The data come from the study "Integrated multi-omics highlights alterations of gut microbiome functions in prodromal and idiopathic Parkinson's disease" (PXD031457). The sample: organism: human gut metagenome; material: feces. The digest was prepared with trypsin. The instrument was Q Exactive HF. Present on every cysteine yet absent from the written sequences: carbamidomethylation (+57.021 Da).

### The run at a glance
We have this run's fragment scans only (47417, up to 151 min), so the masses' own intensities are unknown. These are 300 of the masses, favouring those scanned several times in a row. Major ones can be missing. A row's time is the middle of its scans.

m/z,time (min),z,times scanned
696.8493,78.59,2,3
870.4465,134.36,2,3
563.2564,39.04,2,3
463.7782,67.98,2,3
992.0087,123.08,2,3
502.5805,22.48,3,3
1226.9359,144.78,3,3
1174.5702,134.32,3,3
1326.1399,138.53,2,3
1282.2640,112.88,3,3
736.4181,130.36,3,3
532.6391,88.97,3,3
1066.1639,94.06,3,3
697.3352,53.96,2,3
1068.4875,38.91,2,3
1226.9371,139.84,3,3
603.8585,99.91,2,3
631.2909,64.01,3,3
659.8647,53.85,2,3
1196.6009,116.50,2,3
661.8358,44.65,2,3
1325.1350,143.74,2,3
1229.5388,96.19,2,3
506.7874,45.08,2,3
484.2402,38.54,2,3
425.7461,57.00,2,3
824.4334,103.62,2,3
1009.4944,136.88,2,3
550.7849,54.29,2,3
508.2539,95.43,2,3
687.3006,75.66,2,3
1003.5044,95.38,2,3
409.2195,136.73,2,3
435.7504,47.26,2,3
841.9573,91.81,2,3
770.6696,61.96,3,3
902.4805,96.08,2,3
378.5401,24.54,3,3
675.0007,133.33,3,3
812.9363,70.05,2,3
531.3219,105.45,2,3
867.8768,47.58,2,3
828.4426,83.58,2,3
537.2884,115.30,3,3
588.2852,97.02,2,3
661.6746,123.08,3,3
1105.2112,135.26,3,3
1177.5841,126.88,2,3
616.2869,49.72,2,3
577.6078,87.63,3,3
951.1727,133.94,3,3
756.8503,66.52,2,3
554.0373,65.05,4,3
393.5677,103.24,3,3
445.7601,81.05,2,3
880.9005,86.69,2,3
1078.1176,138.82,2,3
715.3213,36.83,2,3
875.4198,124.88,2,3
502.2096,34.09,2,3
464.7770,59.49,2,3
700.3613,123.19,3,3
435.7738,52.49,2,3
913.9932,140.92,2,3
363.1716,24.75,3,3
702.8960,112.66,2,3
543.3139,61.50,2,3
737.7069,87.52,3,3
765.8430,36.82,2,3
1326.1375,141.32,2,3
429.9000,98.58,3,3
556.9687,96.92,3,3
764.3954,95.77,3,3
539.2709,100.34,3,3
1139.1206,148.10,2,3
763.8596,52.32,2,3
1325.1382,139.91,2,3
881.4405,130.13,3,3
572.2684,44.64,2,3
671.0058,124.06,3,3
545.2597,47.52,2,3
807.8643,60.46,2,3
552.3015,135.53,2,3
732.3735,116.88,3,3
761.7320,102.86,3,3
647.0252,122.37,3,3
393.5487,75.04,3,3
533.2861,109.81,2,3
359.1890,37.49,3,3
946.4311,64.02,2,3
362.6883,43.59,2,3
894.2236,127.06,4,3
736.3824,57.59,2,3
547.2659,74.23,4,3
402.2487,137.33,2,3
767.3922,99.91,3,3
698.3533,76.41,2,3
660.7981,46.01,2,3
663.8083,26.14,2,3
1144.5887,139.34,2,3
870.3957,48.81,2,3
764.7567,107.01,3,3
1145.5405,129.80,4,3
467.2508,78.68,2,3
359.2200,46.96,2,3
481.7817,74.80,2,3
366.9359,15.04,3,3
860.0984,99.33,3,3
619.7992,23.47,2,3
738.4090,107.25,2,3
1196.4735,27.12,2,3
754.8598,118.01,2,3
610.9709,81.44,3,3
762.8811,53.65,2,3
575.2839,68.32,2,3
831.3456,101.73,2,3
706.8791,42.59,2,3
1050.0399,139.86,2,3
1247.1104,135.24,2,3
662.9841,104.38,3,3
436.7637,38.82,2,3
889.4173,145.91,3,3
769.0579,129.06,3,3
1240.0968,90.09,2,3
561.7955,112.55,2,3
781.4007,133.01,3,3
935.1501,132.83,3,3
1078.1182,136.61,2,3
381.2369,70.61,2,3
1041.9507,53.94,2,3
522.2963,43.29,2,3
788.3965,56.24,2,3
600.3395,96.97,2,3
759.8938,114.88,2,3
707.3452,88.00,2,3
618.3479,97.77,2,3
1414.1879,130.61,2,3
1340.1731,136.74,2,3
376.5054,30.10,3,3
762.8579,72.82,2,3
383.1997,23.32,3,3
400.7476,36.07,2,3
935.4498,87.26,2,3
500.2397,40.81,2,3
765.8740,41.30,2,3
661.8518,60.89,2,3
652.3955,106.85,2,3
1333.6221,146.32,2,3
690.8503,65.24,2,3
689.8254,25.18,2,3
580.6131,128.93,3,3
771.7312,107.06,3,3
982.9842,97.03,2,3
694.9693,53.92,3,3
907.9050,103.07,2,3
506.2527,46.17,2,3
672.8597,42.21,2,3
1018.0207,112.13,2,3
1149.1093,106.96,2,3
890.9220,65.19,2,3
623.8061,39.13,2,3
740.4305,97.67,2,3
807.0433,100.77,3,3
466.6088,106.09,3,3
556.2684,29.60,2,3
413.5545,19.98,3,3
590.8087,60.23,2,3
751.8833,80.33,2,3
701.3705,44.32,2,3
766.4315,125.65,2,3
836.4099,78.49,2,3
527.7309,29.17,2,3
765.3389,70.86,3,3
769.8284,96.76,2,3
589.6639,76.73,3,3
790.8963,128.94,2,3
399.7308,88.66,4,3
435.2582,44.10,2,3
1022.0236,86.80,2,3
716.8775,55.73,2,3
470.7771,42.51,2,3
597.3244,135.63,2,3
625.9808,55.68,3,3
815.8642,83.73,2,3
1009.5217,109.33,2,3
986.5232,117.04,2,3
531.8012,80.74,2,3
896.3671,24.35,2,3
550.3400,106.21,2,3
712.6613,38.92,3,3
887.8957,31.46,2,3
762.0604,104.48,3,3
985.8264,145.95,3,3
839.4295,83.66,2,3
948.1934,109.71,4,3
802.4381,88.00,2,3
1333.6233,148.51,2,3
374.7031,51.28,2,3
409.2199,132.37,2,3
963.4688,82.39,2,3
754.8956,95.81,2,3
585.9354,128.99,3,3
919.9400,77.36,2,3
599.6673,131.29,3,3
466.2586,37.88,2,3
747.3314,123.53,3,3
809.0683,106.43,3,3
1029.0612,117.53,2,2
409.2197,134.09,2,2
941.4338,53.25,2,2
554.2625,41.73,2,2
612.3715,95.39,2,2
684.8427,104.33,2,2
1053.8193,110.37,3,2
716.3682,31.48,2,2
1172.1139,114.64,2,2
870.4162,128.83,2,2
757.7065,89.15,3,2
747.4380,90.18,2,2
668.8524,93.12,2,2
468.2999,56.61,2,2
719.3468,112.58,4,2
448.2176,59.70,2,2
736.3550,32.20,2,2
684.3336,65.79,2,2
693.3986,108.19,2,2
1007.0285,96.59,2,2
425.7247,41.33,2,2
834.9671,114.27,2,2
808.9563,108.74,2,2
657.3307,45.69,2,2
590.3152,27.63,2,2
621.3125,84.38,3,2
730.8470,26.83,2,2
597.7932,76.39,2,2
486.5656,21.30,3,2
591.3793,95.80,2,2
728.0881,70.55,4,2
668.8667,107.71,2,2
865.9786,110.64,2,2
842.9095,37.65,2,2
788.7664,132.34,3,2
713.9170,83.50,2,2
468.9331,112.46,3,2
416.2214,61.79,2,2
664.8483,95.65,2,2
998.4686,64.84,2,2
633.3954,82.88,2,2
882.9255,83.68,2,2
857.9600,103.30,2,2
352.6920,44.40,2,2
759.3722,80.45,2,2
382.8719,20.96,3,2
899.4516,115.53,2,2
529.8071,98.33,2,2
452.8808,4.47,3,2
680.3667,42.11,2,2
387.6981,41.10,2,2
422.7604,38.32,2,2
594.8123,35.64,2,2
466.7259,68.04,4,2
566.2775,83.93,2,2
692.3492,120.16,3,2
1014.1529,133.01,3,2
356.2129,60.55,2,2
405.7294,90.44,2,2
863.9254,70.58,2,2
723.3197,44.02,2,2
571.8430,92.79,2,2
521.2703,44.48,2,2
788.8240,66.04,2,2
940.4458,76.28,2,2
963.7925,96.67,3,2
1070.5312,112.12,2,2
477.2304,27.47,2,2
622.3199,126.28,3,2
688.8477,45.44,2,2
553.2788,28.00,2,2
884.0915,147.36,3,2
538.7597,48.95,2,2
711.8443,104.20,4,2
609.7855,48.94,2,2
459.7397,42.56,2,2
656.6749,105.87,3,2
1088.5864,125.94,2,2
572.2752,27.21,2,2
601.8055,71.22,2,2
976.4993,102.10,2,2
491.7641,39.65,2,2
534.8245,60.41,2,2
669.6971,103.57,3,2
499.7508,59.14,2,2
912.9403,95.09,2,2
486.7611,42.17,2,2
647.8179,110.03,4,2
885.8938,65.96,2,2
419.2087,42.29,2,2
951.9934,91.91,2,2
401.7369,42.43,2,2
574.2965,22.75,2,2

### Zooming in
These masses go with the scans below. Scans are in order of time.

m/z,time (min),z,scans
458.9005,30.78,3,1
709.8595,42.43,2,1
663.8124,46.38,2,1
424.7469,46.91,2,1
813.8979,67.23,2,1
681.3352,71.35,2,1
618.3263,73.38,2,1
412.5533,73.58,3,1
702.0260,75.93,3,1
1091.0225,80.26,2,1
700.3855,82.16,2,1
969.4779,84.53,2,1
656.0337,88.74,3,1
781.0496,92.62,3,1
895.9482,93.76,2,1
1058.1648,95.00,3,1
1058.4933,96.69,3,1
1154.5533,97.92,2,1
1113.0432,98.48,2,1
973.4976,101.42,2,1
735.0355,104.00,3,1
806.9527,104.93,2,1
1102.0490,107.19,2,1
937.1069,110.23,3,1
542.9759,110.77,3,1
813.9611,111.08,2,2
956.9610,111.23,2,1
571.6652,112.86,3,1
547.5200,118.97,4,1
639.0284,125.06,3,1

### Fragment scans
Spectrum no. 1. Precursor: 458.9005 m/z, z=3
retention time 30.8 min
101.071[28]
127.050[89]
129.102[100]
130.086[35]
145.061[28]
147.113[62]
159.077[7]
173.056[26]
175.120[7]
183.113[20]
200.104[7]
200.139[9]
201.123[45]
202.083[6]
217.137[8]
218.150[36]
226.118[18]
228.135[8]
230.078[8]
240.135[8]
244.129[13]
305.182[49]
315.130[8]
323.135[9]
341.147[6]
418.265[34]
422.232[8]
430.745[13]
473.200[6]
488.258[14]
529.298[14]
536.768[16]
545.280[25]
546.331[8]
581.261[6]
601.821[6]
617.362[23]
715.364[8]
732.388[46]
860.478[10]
Possible identities:
1. GDLNN[Deamidated]KDAQLSAK: 0.90
2. GDLN[Deamidated]NKDAQLSAK: 0.05
The doubt is over which residue is modified.
Interpreted peaks, taking the likeliest candidate: 129.102 y1-H2O | 147.113 y1 | 305.182 y3 | 732.388 y7 | 201.123 y2-NH3 | 218.150 y2 | 130.086 y1-NH3 | 418.265 y4 | 145.061 a2 | 101.071 Q immonium | 173.056 b2 | 545.280 y10^2 | 617.362 y6 | 536.768 y10-NH3^2 | 529.298 y5-NH3 | 488.258 y9^2 | 430.745 y8^2 | 244.129 int N[Deamidated]K | 860.478 y8 | 200.139 y2-H2O | 715.364 y7-NH3 | 422.232 y8-NH3^2 | 228.135 int LN | 230.078 int NN[Deamidated] | 315.130 int DAQ | 159.077 int SA | 200.104 int AQ | 601.821 y11^2 | 473.200 int NN[Deamidated]KD | 202.083 int NN[Deamidated]-CO

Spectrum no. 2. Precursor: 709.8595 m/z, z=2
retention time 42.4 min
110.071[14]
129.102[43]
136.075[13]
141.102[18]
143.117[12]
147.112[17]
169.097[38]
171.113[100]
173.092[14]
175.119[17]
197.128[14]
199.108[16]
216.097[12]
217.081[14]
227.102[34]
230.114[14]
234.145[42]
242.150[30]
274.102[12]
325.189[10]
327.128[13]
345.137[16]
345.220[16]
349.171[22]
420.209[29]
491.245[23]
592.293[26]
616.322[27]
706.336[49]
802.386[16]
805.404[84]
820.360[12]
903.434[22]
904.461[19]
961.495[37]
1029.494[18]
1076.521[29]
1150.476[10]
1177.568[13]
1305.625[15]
Possible identities:
1. IGATDGVVNTAADSK: 0.99
Interpreted peaks: 171.113 b2 | 805.404 y8 | 706.336 y7 | 129.102 y1-H2O | 234.145 y2 | 961.495 y10 | 242.150 b3 | 1076.521 y11 | 420.209 y4 | 592.293 y6 | 491.245 y5 | 349.171 y3 | 147.112 y1 | 345.137 int GATD | 1305.625 y14 | 230.114 int GAT | 217.081 int TD | 173.092 int AT | 1177.568 y12 | 143.117 a2 | 216.097 int NT | 274.102 int TDG | 325.189 b4-H2O

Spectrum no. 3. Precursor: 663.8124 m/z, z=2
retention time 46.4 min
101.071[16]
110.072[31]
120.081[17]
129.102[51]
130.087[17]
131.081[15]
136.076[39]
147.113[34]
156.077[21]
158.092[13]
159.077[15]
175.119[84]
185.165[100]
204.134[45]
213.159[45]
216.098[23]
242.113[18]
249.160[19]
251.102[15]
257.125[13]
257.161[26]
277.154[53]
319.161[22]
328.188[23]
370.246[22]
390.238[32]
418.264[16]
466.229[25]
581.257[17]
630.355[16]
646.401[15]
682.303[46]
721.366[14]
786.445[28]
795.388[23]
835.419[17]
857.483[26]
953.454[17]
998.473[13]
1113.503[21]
Possible identities:
1. GTTNGTITDFDGK: 0.99
Interpreted peaks: 129.102 y1-H2O | 682.303 y6 | 204.134 y2 | 147.113 y1 | 466.229 y4 | 795.388 y7 | 319.161 y3 | 242.113 b3-H2O | 581.257 y5 | 130.087 y1-NH3 | 120.081 F immonium | 953.454 y9 | 131.081 a2 | 159.077 b2
Looks chimeric with: VLDYNTSDTAVK, 2+, precursor 663.33. Ions: 213.159 b2 | 328.188 b3 | 418.264 y4 | 835.419 y8 | 998.473 y9 | 1113.503 y10

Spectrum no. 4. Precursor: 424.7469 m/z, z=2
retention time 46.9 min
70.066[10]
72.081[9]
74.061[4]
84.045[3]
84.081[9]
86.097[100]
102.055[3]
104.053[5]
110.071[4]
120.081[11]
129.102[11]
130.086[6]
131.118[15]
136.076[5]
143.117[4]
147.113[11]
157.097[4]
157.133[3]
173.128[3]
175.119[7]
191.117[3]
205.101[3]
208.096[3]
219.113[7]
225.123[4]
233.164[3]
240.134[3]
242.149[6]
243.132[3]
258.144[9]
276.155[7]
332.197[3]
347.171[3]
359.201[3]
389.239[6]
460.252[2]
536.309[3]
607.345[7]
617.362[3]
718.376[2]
Possible identities:
1. LQAFIEK: 0.95
Interpreted peaks: 86.097 L/I immonium | 147.113 y1 | 120.081 F immonium | 129.102 y1-H2O | 84.081 K-NH3 immonium | 258.144 y2-H2O | 276.155 y2 | 607.345 y5 | 219.113 int AF | 130.086 y1-NH3 | 389.239 y3 | 242.149 b2 | 225.123 b2-NH3 | 84.045 E-H2O immonium | 332.197 int AFI | 102.055 E immonium | 347.171 int QAF | 243.132 int IE | 359.201 y6-H2O^2 | 191.117 int AF-CO | 536.309 y4 | 460.252 b4 | 718.376 y6-NH3

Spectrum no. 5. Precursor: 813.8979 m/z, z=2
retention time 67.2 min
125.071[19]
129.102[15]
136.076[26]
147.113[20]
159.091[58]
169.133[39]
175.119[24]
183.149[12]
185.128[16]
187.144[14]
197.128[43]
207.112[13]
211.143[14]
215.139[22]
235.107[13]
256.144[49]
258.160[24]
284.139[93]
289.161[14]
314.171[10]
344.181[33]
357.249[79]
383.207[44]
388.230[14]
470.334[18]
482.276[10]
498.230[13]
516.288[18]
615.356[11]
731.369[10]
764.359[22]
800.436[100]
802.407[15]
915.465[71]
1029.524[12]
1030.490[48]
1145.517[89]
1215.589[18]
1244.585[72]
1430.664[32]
Possible identities:
1. VPWVDDN[Deamidated]GQVQVNR: 0.99
Interpreted peaks: 800.436 y7 | 284.139 int PW | 1145.517 y10 | 1244.585 y11 | 915.465 y8 | 159.091 W immonium | 256.144 int PW-CO | 1030.490 y9 | 383.207 b3 | 197.128 b2 | 169.133 a2 | 1430.664 y12 | 175.119 y1 | 764.359 y13^2 | 516.288 y4 | 289.161 y2 | 388.230 y3 | 615.356 y5 | 482.276 b4

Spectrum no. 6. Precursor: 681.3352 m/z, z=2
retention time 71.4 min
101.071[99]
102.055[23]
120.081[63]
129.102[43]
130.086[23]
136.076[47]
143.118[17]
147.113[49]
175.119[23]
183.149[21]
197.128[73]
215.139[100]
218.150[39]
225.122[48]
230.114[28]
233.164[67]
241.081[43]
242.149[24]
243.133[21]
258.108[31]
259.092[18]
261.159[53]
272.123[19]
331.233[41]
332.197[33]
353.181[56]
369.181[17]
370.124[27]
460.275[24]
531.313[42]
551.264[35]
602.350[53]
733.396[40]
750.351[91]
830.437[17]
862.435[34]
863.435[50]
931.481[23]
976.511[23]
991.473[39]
Possible identities:
1. ELQEEMAAELAK: 0.99
Interpreted peaks: 215.139 a2 | 101.071 Q immonium | 353.181 b3-H2O | 602.350 y6 | 147.113 y1 | 225.122 b2-H2O | 241.081 int EE-H2O | 129.102 y1-H2O | 531.313 y5 | 331.233 y3 | 733.396 y7 | 218.150 y2 | 991.473 y9 | 551.264 y10-H2O^2 | 862.435 y8 | 258.108 int QE | 230.114 int QE-CO | 460.275 y4 | 242.149 int LQ | 130.086 y1-NH3 | 102.055 a1 | 243.133 b2 | 272.123 int AAE | 259.092 int EE

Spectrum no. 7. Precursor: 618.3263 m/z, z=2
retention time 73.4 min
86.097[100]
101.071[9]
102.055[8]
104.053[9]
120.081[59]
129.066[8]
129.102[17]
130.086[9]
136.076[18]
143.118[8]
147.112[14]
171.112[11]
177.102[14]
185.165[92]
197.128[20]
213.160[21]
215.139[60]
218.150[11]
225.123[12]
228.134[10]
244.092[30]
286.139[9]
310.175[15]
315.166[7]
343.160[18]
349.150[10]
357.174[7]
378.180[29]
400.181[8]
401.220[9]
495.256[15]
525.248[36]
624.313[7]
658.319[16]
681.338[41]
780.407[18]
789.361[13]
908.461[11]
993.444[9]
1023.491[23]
Possible identities:
1. VLDGAVGVFCAK: 0.99
Interpreted peaks: 86.097 L/I immonium | 185.165 a2 | 120.081 F immonium | 681.338 y6 | 525.248 y4 | 244.092 int DGA | 378.180 y3 | 1023.491 y10 | 213.160 b2 | 780.407 y7 | 343.160 int DGAV | 129.102 y1-H2O | 310.175 b3-H2O | 147.112 y1 | 908.461 y9 | 171.112 int AV | 218.150 y2 | 228.134 int GAV | 286.139 int LDG | 101.071 int GA-CO | 130.086 y1-NH3 | 129.066 int GA | 143.118 int AV-CO | 357.174 int LDGA | 624.313 y5

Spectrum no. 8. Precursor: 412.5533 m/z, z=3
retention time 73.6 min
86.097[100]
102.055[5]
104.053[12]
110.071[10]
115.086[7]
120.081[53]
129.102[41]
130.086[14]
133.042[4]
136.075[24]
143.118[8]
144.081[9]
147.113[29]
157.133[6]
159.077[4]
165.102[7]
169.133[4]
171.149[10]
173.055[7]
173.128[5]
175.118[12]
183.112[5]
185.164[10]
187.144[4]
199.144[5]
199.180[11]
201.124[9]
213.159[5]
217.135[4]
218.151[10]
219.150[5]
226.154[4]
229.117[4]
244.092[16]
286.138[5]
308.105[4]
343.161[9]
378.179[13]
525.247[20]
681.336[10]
The same neutral mass as scan 7, at another charge and at about the same time. The peaks in common include that scan's b2, y1, y2, y3, y4 and y6.
Possible identities:
1. VLDGAVGVFCAK: 0.99
Interpreted peaks: 86.097 L/I immonium | 120.081 F immonium | 129.102 y1-H2O | 147.113 y1 | 525.247 y4 | 244.092 int DGA | 130.086 y1-NH3 | 378.179 y3 | 681.336 y6 | 185.164 a2 | 218.151 y2 | 201.124 y2-NH3 | 343.161 int DGAV | 173.055 int DG | 286.138 int LDG | 213.159 b2 | 133.042 C(cam) immonium | 229.117 int LD | 308.105 int FC

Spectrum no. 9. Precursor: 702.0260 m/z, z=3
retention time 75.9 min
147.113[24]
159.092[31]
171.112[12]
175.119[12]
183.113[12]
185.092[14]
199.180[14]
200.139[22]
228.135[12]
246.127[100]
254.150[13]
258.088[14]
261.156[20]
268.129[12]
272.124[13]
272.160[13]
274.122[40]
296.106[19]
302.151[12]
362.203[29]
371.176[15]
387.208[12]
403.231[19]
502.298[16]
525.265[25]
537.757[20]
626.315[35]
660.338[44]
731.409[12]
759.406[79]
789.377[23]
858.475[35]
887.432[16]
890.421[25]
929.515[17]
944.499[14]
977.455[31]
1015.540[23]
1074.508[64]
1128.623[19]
Possible identities:
1. KLTDAMVVVSPSSYTYTGGK: 0.90
Interpreted peaks: 759.406 b7 | 660.338 b6 | 626.315 y6 | 858.475 b8 | 362.203 y4 | 525.265 y5 | 147.113 y1 | 789.377 y7 | 261.156 y3 | 272.124 int SPS | 302.151 int AMV | 731.409 a7

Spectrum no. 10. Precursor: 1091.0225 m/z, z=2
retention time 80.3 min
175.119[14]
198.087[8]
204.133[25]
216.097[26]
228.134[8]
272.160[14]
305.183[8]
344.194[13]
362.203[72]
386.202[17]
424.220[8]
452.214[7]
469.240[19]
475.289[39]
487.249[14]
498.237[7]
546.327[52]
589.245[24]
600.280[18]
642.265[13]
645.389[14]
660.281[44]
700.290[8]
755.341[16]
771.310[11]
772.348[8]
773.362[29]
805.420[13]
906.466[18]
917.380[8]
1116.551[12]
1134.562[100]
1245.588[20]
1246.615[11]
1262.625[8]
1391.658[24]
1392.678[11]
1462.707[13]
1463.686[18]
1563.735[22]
Possible identities:
1. TGINTMTAEQPMTCVAIGTGK: 0.99
Interpreted peaks: 1134.562 y11 | 362.203 y4 | 546.327 y6 | 660.281 int PMTCVA | 475.289 y5 | 773.362 b8-NH3 | 216.097 int NT | 204.133 y2 | 589.245 int PMTCV | 1391.658 y13 | 1563.735 y15 | 1245.588 y12-NH3 | 469.240 b5-H2O | 600.280 b6-H2O | 906.466 y9 | 386.202 b4 | 487.249 b5 | 272.160 b3 | 645.389 y7 | 1462.707 y14 | 805.420 y8 | 344.194 y4-H2O | 1116.551 y11-H2O | 305.183 y3 | 228.134 int IN | 198.087 int NT-H2O | 1262.625 y12

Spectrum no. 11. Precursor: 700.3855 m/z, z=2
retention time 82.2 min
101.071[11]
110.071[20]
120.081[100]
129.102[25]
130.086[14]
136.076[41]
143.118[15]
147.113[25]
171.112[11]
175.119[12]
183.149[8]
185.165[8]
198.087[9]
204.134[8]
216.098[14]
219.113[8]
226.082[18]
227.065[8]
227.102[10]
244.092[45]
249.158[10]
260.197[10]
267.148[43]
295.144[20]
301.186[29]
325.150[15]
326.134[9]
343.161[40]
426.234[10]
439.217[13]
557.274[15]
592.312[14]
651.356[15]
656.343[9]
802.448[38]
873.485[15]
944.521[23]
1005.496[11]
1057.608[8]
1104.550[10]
Possible identities:
1. QDVIAAPISQMVK: 0.99
Interpreted peaks: 244.092 b2 | 343.161 b3 | 802.448 y7 | 147.113 y1 | 129.102 y1-H2O | 944.521 y9 | 226.082 b2-H2O | 873.485 y8 | 325.150 b3-H2O | 557.274 int PISQM | 130.086 y1-NH3 | 592.312 y5 | 216.098 a2 | 439.217 b4-NH3 | 101.071 a1 | 426.234 int PISQ | 326.134 b3-NH3 | 656.343 int PISQMV | 1057.608 y10 | 227.065 b2-NH3

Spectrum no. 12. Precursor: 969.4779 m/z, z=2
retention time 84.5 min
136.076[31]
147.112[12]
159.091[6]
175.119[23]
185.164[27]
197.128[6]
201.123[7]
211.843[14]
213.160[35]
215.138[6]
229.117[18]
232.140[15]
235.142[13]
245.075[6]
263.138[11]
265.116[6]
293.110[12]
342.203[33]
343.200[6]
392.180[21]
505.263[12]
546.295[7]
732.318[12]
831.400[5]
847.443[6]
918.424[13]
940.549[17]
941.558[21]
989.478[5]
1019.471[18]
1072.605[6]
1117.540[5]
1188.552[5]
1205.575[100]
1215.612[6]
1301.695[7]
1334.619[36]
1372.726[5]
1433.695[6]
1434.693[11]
Possible identities:
1. LVEYVEPTCGMITNVGR: 0.99
Interpreted peaks: 1205.575 y11 | 1334.619 y12 | 213.160 b2 | 342.203 b3 | 136.076 Y immonium | 185.164 a2 | 175.119 y1 | 392.180 int VEY | 229.117 int VE | 232.140 y2 | 235.142 int YV-CO | 505.263 b4 | 293.110 int EY | 1434.693 y13 M+1 | 263.138 int YV | 201.123 int VE-CO | 546.295 y5 | 1433.695 y13 | 197.128 int IT-H2O | 847.443 y8 | 265.116 int EY-CO | 215.138 int IT | 1188.552 y11-NH3

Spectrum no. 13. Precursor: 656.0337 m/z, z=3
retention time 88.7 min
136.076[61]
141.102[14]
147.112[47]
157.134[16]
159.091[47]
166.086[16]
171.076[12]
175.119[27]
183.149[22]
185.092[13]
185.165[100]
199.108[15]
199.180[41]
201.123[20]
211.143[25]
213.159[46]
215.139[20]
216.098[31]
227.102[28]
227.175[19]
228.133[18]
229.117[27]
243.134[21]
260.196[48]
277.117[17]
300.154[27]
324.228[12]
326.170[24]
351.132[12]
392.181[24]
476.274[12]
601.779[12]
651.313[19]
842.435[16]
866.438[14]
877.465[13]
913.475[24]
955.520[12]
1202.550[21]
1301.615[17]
Possible identities:
1. LVLDALTDKDHGVITDIK: 0.60
Interpreted peaks: 185.165 a2 | 260.196 y2 | 147.112 y1 | 213.159 b2 | 300.154 int LDA | 877.465 y16^2 | 476.274 y4

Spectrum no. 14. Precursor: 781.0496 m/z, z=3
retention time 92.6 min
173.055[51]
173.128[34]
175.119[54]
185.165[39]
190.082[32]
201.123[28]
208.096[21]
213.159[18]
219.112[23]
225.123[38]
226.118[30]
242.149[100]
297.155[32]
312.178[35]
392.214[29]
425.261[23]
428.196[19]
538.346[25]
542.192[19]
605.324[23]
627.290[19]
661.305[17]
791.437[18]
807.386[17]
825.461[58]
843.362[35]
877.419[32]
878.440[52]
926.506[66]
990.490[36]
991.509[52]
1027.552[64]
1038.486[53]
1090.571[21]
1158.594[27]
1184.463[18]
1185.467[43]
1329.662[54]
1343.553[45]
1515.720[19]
Possible identities:
1. LQLGGNDQWGNMTTGTELIHR: 0.99
Interpreted peaks: 242.149 b2 | 926.506 y8 | 1027.552 y9 | 825.461 y7 | 175.119 y1 | 1329.662 y12 | 225.123 b2-NH3 | 312.178 y2 | 1158.594 y10 | 538.346 y4 | 425.261 y3 | 1515.720 y13

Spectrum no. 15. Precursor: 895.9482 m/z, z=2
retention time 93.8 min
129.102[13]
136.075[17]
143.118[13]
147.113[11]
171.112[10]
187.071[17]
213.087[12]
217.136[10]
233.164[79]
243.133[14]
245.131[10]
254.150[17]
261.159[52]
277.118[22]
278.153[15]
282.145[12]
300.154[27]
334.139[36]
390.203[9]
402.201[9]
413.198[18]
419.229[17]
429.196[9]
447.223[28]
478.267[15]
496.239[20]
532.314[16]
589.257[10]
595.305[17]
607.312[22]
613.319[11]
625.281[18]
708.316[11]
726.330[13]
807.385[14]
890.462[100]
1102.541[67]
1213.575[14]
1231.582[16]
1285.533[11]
Possible identities:
1. LFEGIEPDPSVETVMK: 0.99
Interpreted peaks: 890.462 y8 | 233.164 a2 | 1102.541 y10 | 261.159 b2 | 334.139 int FEG | 447.223 b4 | 300.154 int EGI | 607.312 y5 | 277.118 int FE | 496.239 int PDPSV | 625.281 int PDPSVE | 187.071 int EG | 419.229 a4 | 1231.582 y11 | 278.153 y2 | 478.267 y4 | 1213.575 y11-H2O | 243.133 int IE | 129.102 y1-H2O | 143.118 int GI-CO | 213.087 int PD | 282.145 int EGI-H2O | 147.113 y1 | 613.319 int PSVETV | 171.112 int GI | 429.196 int EGIE | 390.203 b3

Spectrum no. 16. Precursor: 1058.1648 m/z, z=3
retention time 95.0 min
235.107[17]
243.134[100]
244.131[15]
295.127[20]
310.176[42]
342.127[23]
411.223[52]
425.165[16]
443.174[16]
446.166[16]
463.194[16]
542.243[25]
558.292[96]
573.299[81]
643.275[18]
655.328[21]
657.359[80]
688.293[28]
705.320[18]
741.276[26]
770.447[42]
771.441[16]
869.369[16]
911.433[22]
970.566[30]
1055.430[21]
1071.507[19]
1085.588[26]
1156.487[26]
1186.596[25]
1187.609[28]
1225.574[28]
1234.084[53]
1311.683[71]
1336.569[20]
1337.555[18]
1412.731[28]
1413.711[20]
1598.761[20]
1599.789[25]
Possible identities:
1. LEFSNNPNNGGEGDKGETPEDTVIVFTYK via the M+1 peak: 0.90
Interpreted peaks: 243.134 b2 | 558.292 y4 | 657.359 y5 | 1311.683 y11 | 1234.084 y23^2 | 411.223 y3 | 310.176 y2 | 770.447 y6 | 970.566 y8 | 688.293 b6-NH3 | 1412.731 y12 | 1225.574 y23-NH3^2 | 1085.588 y9 | 542.243 int PEDTV | 342.127 int PED | 655.328 int PEDTVI | 1071.507 y20^2 | 705.320 b6 | 235.107 int FS | 463.194 int FSNN | 443.174 int TPED | 244.131 int DK

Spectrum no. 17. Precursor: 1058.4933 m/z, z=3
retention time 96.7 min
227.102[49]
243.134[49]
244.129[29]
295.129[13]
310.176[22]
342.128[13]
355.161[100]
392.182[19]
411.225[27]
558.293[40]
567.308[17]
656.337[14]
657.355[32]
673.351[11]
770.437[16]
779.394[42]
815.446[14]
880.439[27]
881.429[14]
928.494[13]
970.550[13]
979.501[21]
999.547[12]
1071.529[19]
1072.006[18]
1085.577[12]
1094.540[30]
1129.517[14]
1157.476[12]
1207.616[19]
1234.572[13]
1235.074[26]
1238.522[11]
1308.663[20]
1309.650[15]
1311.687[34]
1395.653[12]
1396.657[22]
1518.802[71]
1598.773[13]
Possible identities:
1. LEFSNNPNN[Deamidated]GGEGDKGETPEDTVIVFTYK via the M+1 peak: 0.70
2. LEFSNNPN[Deamidated]NGGEGDKGETPEDTVIVFTYK via the M+1 peak: 0.15
Interpreted peaks, taking the likeliest candidate: 243.134 b2 | 558.293 y4 | 1311.687 y11 | 657.355 y5 | 411.225 y3 | 1235.074 y23^2 M+1 | 310.176 y2 | 1071.529 y20^2 | 770.437 y6 | 656.337 y11^2 | 970.550 y8 | 1234.572 y23^2 | 342.128 int PED | 1598.773 y14 | 1085.577 y9

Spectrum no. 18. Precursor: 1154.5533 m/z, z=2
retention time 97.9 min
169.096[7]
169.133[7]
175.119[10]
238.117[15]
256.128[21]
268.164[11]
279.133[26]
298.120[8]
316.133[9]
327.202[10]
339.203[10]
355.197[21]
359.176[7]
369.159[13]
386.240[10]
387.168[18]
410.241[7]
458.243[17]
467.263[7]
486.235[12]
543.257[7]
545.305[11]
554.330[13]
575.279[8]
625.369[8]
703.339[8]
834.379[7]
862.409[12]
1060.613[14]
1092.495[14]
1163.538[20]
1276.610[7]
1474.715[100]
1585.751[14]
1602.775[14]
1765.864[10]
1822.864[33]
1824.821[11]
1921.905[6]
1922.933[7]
Possible identities:
1. MPSAVGYQPTLATEMGELQER: 0.99
Interpreted peaks: 1474.715 y13 | 1822.864 y16 | 355.197 int PSAV | 256.128 int PSA | 1163.538 y10 | 387.168 b4 | 458.243 a5 | 238.117 int PSA-H2O | 1092.495 y9 | 1602.775 y14 | 1585.751 y14-NH3 | 369.159 b4-H2O | 486.235 b5 | 862.409 y7 | 545.305 y4 | 1765.864 y15 | 175.119 y1 | 316.133 b3 | 298.120 b3-H2O | 575.279 int PSAVGY | 1276.610 y11 | 359.176 a4 | 834.379 b8 | 543.257 b6 | 1921.905 y17

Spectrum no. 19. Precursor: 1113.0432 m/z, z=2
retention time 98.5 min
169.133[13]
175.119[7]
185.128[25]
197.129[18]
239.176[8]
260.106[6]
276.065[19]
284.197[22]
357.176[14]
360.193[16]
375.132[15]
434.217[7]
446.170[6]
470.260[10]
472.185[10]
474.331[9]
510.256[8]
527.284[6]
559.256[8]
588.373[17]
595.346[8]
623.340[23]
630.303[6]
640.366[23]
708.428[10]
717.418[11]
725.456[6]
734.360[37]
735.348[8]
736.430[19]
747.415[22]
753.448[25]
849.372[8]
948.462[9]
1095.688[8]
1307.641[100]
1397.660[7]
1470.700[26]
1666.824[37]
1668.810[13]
Possible identities:
1. IAVCDPVYPVYVDSNVMAGR: 0.99
Interpreted peaks: 1307.641 y12 | 734.360 y7 | 1666.824 y15 | 1470.700 y13 | 185.128 b2 | 284.197 b3 | 276.065 int CD | 197.129 int PV | 360.193 int PVY | 375.132 int VCD | 169.133 int PV-CO | 472.185 int VCDP | 948.462 y9 | 559.256 b5 | 175.119 y1 | 434.217 y4 | 446.170 int AVCD | 630.303 y6-NH3 | 260.106 int VC

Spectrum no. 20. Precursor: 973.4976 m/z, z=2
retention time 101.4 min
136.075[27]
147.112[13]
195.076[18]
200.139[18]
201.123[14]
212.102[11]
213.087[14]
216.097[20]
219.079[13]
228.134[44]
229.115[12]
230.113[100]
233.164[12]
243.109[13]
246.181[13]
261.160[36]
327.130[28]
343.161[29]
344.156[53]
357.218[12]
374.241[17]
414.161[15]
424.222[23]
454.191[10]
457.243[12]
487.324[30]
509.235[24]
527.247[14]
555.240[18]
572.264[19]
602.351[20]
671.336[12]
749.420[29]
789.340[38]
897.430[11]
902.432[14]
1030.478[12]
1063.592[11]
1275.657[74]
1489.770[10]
Possible identities:
1. TQNLDVPDNSIFDIQVK: 0.99
Interpreted peaks: 230.113 b2 | 1275.657 y11 | 344.156 b3 | 228.134 int NL | 261.160 int IF | 487.324 y4 | 749.420 y6 | 343.161 int NLD | 327.130 b3-NH3 | 602.351 y5 | 572.264 b5 | 555.240 b5-NH3 | 200.139 int NL-CO | 374.241 y3 | 414.161 int PDNS | 527.247 int PDNSI | 201.123 int SI | 213.087 b2-NH3 | 147.112 y1 | 246.181 y2 | 243.109 int QN | 357.218 y3-NH3 | 671.336 b6 | 233.164 int IF-CO | 457.243 b4 | 212.102 b2-H2O

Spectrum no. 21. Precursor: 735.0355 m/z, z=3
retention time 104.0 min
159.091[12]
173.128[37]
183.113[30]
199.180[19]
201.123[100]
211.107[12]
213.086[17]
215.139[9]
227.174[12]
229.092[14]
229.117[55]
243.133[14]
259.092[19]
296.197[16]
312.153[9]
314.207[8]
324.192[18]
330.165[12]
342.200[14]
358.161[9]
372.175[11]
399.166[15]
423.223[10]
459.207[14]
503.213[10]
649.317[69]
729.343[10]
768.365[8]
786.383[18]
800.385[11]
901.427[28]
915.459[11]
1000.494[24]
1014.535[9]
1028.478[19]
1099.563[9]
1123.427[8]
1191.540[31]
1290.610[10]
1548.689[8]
Possible identities:
1. EVLLSIEDIYNQHPEFEK: 0.90
Interpreted peaks: 201.123 a2 | 649.317 y5 | 229.117 b2 | 1191.540 y9 | 199.180 int LL-CO | 1028.478 y8 | 786.383 y6 | 324.192 b3-H2O | 243.133 int IE | 342.200 b3 | 227.174 int LL | 211.107 b2-H2O | 330.165 int SIE | 503.213 int PEFE | 423.223 y3 | 312.153 int SIE-H2O | 358.161 int IED | 215.139 int IE-CO | 768.365 y6-H2O | 1548.689 y12 | 314.207 a3
Looks chimeric with: SGSFYHTCGGSLIAPDWVVTAGHCISR, 4+, precursor 734.60. Ions: 729.343 y6 | 800.385 y7 | 901.427 y8 | 1000.494 y9 | 1099.563 y10

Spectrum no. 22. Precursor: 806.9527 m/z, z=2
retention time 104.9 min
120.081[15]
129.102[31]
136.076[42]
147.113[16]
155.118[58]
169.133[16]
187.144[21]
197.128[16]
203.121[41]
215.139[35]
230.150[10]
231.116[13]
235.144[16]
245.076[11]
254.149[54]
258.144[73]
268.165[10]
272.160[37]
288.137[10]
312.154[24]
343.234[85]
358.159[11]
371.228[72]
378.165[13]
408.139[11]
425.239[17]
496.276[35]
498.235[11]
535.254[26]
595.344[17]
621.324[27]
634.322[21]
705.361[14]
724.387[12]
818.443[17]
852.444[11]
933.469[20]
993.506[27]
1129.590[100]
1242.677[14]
Possible identities:
1. ITGVIPVDLAVEQMK: 0.99
Interpreted peaks: 1129.590 y10 | 343.234 a4 | 258.144 int TGV | 371.228 b4 | 254.149 b3-H2O | 272.160 b3 | 496.276 int PVDLA | 215.139 b2 | 129.102 y1-H2O | 535.254 y4 | 312.154 int PVD | 634.322 y5 | 187.144 a2 | 933.469 y8 | 595.344 int PVDLAV | 818.443 y7 | 425.239 int IPVD | 147.113 y1 | 197.128 b2-H2O | 705.361 y6 | 1242.677 y11

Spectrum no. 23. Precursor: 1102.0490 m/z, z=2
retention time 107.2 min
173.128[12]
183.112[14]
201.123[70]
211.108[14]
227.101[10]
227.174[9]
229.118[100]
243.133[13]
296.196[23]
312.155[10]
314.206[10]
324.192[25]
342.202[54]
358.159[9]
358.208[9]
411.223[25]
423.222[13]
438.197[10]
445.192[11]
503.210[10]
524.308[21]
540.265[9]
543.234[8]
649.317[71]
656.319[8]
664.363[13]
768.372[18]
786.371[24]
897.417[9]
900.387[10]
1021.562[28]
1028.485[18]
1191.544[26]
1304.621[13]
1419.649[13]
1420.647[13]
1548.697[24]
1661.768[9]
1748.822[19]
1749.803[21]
Same neutral mass as scan 21, at another charge, but 3 min later. Shared peaks include that scan's b2, b3, y3, y5, y6, y8, y9 and y12.
Possible identities:
1. EVLLSIEDIYNQHPEFEK: 0.99
Interpreted peaks: 229.118 b2 | 649.317 y5 | 201.123 a2 | 342.202 b3 | 1191.544 y9 | 324.192 b3-H2O | 1548.697 y12 | 786.371 y6 | 524.308 b5-H2O | 1748.822 y14 | 1028.485 y8 | 768.372 y6-H2O | 211.108 b2-H2O | 1420.647 y11 M+1 | 423.222 y3 | 1304.621 y10 | 243.133 int IE | 1419.649 y11 | 445.192 int SIED | 227.101 int PE | 503.210 int PEFE | 314.206 a3 | 227.174 int LL | 897.417 y7-NH3 | 358.159 int IED | 1661.768 y13 | 543.234 int YNQH

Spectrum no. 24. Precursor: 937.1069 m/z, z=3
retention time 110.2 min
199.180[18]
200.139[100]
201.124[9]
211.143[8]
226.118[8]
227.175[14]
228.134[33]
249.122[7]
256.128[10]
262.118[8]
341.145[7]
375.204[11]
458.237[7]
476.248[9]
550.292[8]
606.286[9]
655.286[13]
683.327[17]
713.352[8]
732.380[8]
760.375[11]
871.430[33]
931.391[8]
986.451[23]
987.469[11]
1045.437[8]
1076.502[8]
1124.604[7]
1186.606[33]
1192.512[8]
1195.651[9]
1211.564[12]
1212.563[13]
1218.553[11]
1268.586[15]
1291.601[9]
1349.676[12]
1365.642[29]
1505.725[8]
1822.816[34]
Possible identities:
1. NIFTVQFHPEACPGPQDSAYLFDR: 0.90
Interpreted peaks: 200.139 a2 | 1822.816 y16 | 228.134 b2 | 871.430 y7 | 1365.642 y12 | 986.451 y8 | 683.327 y12^2 | 1268.586 y11 | 1212.563 y10 M+1 | 1211.564 y10 | 375.204 b3 | 1291.601 y22^2 | 201.124 int TV | 476.248 b4 | 606.286 y10^2 | 550.292 y4 | 226.118 int PQ | 1045.437 y18-NH3^2 | 713.352 y5 | 458.237 b4-H2O | 249.122 int FT | 341.145 int PQD

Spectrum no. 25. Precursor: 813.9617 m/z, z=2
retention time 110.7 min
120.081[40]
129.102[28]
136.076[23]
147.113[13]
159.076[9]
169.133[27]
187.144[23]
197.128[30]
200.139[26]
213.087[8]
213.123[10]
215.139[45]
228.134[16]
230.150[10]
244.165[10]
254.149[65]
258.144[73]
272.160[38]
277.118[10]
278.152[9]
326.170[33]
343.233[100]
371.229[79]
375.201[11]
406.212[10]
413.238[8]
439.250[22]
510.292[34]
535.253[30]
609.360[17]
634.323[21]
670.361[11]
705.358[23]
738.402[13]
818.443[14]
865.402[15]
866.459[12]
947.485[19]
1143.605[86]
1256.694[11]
Possible identities: no reliable match

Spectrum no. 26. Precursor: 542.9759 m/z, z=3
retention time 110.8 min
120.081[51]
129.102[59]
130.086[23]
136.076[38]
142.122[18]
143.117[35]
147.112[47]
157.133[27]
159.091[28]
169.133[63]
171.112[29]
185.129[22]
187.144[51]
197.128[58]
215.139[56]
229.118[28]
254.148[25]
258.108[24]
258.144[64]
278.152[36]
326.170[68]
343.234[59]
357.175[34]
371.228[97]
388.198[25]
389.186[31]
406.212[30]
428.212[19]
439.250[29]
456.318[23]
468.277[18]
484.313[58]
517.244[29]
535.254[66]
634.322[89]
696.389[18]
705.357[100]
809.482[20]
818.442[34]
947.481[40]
Possible identities: none found

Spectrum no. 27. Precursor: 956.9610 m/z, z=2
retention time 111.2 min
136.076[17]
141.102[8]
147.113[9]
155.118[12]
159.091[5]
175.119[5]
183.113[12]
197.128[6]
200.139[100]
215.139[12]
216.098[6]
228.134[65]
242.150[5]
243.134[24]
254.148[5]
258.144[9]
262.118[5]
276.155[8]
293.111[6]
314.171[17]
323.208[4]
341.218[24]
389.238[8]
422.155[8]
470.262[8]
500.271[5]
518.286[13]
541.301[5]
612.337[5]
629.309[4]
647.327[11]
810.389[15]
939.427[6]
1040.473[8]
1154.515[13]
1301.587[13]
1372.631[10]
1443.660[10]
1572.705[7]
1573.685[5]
Possible identities: no reliable match

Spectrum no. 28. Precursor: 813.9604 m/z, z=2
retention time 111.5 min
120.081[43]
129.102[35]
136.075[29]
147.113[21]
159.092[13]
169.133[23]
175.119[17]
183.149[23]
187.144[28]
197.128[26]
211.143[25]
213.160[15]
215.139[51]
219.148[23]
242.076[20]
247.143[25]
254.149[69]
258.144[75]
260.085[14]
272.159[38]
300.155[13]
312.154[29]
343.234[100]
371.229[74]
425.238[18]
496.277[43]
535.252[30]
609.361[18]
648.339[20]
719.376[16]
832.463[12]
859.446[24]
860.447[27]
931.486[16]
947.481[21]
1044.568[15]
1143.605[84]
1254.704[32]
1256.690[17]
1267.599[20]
Possible identities:
1. ITGVIPVDLAVE[Methyl]QMK: 0.50
Interpreted peaks: 343.234 a4 | 1143.605 y10 | 258.144 int TGV | 371.229 b4 | 254.149 b3-H2O | 215.139 b2 | 496.277 int PVDLA | 272.159 b3 | 129.102 y1-H2O | 312.154 int PVD | 187.144 a2 | 197.128 b2-H2O | 947.481 y8 | 147.113 y1 | 648.339 y5 | 425.238 int IPVD | 1256.690 y11 | 719.376 y6 | 300.155 int DLA | 832.463 y7

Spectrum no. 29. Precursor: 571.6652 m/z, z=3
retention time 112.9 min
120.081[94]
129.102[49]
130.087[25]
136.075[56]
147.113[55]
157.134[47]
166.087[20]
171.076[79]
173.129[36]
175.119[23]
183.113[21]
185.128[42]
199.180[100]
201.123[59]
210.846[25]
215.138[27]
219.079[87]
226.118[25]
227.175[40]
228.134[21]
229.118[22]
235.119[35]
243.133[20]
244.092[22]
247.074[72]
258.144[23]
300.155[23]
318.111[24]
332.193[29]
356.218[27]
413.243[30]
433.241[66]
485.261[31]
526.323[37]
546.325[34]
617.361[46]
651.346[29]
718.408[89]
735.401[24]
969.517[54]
Possible identities:
1. IIEVAINELTAITGQK: 0.99
Interpreted peaks: 199.180 a2 | 718.408 y7 | 433.241 y4 | 147.113 y1 | 129.102 y1-H2O | 617.361 y6 | 227.175 b2 | 526.323 b5 | 546.325 y5 | 332.193 y3 | 356.218 b3 | 130.087 y1-NH3 | 735.401 y14-NH3^2 | 258.144 y2-NH3 | 300.155 int EVA

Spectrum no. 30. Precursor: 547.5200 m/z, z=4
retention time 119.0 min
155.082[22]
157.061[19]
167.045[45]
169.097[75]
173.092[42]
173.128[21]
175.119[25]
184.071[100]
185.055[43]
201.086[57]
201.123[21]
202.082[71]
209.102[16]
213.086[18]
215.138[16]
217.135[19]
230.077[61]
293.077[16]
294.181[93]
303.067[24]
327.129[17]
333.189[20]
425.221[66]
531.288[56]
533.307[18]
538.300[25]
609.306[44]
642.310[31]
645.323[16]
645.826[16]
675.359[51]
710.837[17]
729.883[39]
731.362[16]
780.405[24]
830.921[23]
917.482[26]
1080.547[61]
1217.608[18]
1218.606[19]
Possible identities:
1. NDPAETTGLAHYLEHLMFK: 0.99
Interpreted peaks: 294.181 y2 | 169.097 int PA | 202.082 a2 | 425.221 y3 | 230.077 b2 | 1080.547 y8 | 201.086 int AE | 675.359 y5 | 609.306 y9^2 | 173.092 int AE-CO | 729.883 y12^2 | 917.482 y7 | 538.300 y4 | 780.405 y13^2 | 830.921 y14^2 | 1218.606 y9 M+1 | 213.086 int DP | 1217.608 y9 | 327.129 b3 | 209.102 int AH

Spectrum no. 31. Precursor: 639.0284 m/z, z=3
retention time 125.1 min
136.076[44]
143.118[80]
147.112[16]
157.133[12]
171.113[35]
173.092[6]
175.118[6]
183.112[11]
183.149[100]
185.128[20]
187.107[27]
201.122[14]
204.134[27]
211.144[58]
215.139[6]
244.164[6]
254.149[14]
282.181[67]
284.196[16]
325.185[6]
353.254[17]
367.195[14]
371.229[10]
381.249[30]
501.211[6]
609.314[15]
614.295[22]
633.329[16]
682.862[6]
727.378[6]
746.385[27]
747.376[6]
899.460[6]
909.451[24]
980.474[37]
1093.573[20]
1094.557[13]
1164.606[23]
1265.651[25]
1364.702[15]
Possible identities:
1. GIPLAVVTAIAYHELYGK: 0.99
Interpreted peaks: 183.149 int IP-CO | 143.118 a2 | 282.181 int PLA | 211.144 int IP | 136.076 Y immonium | 980.474 y8 | 171.113 b2 | 381.249 b4 | 746.385 y6 | 204.134 y2 | 187.107 y2-NH3 | 1265.651 y11 | 909.451 y7 | 1164.606 y10 | 185.128 int LA | 1093.573 y9 | 353.254 a4 | 147.112 y1 | 284.196 int LAV | 633.329 y11^2 | 1364.702 y12 | 609.314 y5 | 201.122 int VT | 367.195 y3 | 157.133 int LA-CO | 183.112 int VT-H2O | 371.229 int AVVT | 501.211 int AYHE | 173.092 int TA | 682.862 y12^2

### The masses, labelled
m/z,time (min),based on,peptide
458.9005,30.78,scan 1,GDLNN[Deamidated]KDAQLSAK (site uncertain)
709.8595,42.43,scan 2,IGATDGVVNTAADSK
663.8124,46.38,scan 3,GTTNGTITDFDGK
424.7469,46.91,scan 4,LQAFIEK
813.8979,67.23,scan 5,VPWVDDN[Deamidated]GQVQVNR
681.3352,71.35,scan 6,ELQEEMAAELAK
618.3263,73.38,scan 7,VLDGAVGVFCAK
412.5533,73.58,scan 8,VLDGAVGVFCAK
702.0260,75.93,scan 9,KLTDAMVVVSPSSYTYTGGK
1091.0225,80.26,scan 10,TGINTMTAEQPMTCVAIGTGK
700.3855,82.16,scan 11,QDVIAAPISQMVK
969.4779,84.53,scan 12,LVEYVEPTCGMITNVGR
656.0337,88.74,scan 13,LVLDALTDKDHGVITDIK (uncertain)
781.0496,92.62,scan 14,LQLGGNDQWGNMTTGTELIHR
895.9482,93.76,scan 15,LFEGIEPDPSVETVMK
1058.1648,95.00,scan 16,LEFSNNPNNGGEGDKGETPEDTVIVFTYK via the M+1 peak
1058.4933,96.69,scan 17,LEFSNNPNN[Deamidated]GGEGDKGETPEDTVIVFTYK via the M+1 peak (uncertain)
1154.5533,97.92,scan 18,MPSAVGYQPTLATEMGELQER
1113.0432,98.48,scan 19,IAVCDPVYPVYVDSNVMAGR
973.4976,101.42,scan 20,TQNLDVPDNSIFDIQVK
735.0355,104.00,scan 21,EVLLSIEDIYNQHPEFEK
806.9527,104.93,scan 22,ITGVIPVDLAVEQMK
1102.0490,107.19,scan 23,EVLLSIEDIYNQHPEFEK
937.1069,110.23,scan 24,NIFTVQFHPEACPGPQDSAYLFDR
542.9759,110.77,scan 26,unknown
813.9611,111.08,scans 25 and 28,ITGVIPVDLAVE[Methyl]QMK (only a guess)
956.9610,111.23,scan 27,unknown
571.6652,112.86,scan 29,IIEVAINELTAITGQK
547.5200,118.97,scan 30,NDPAETTGLAHYLEHLMFK
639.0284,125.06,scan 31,GIPLAVVTAIAYHELYGK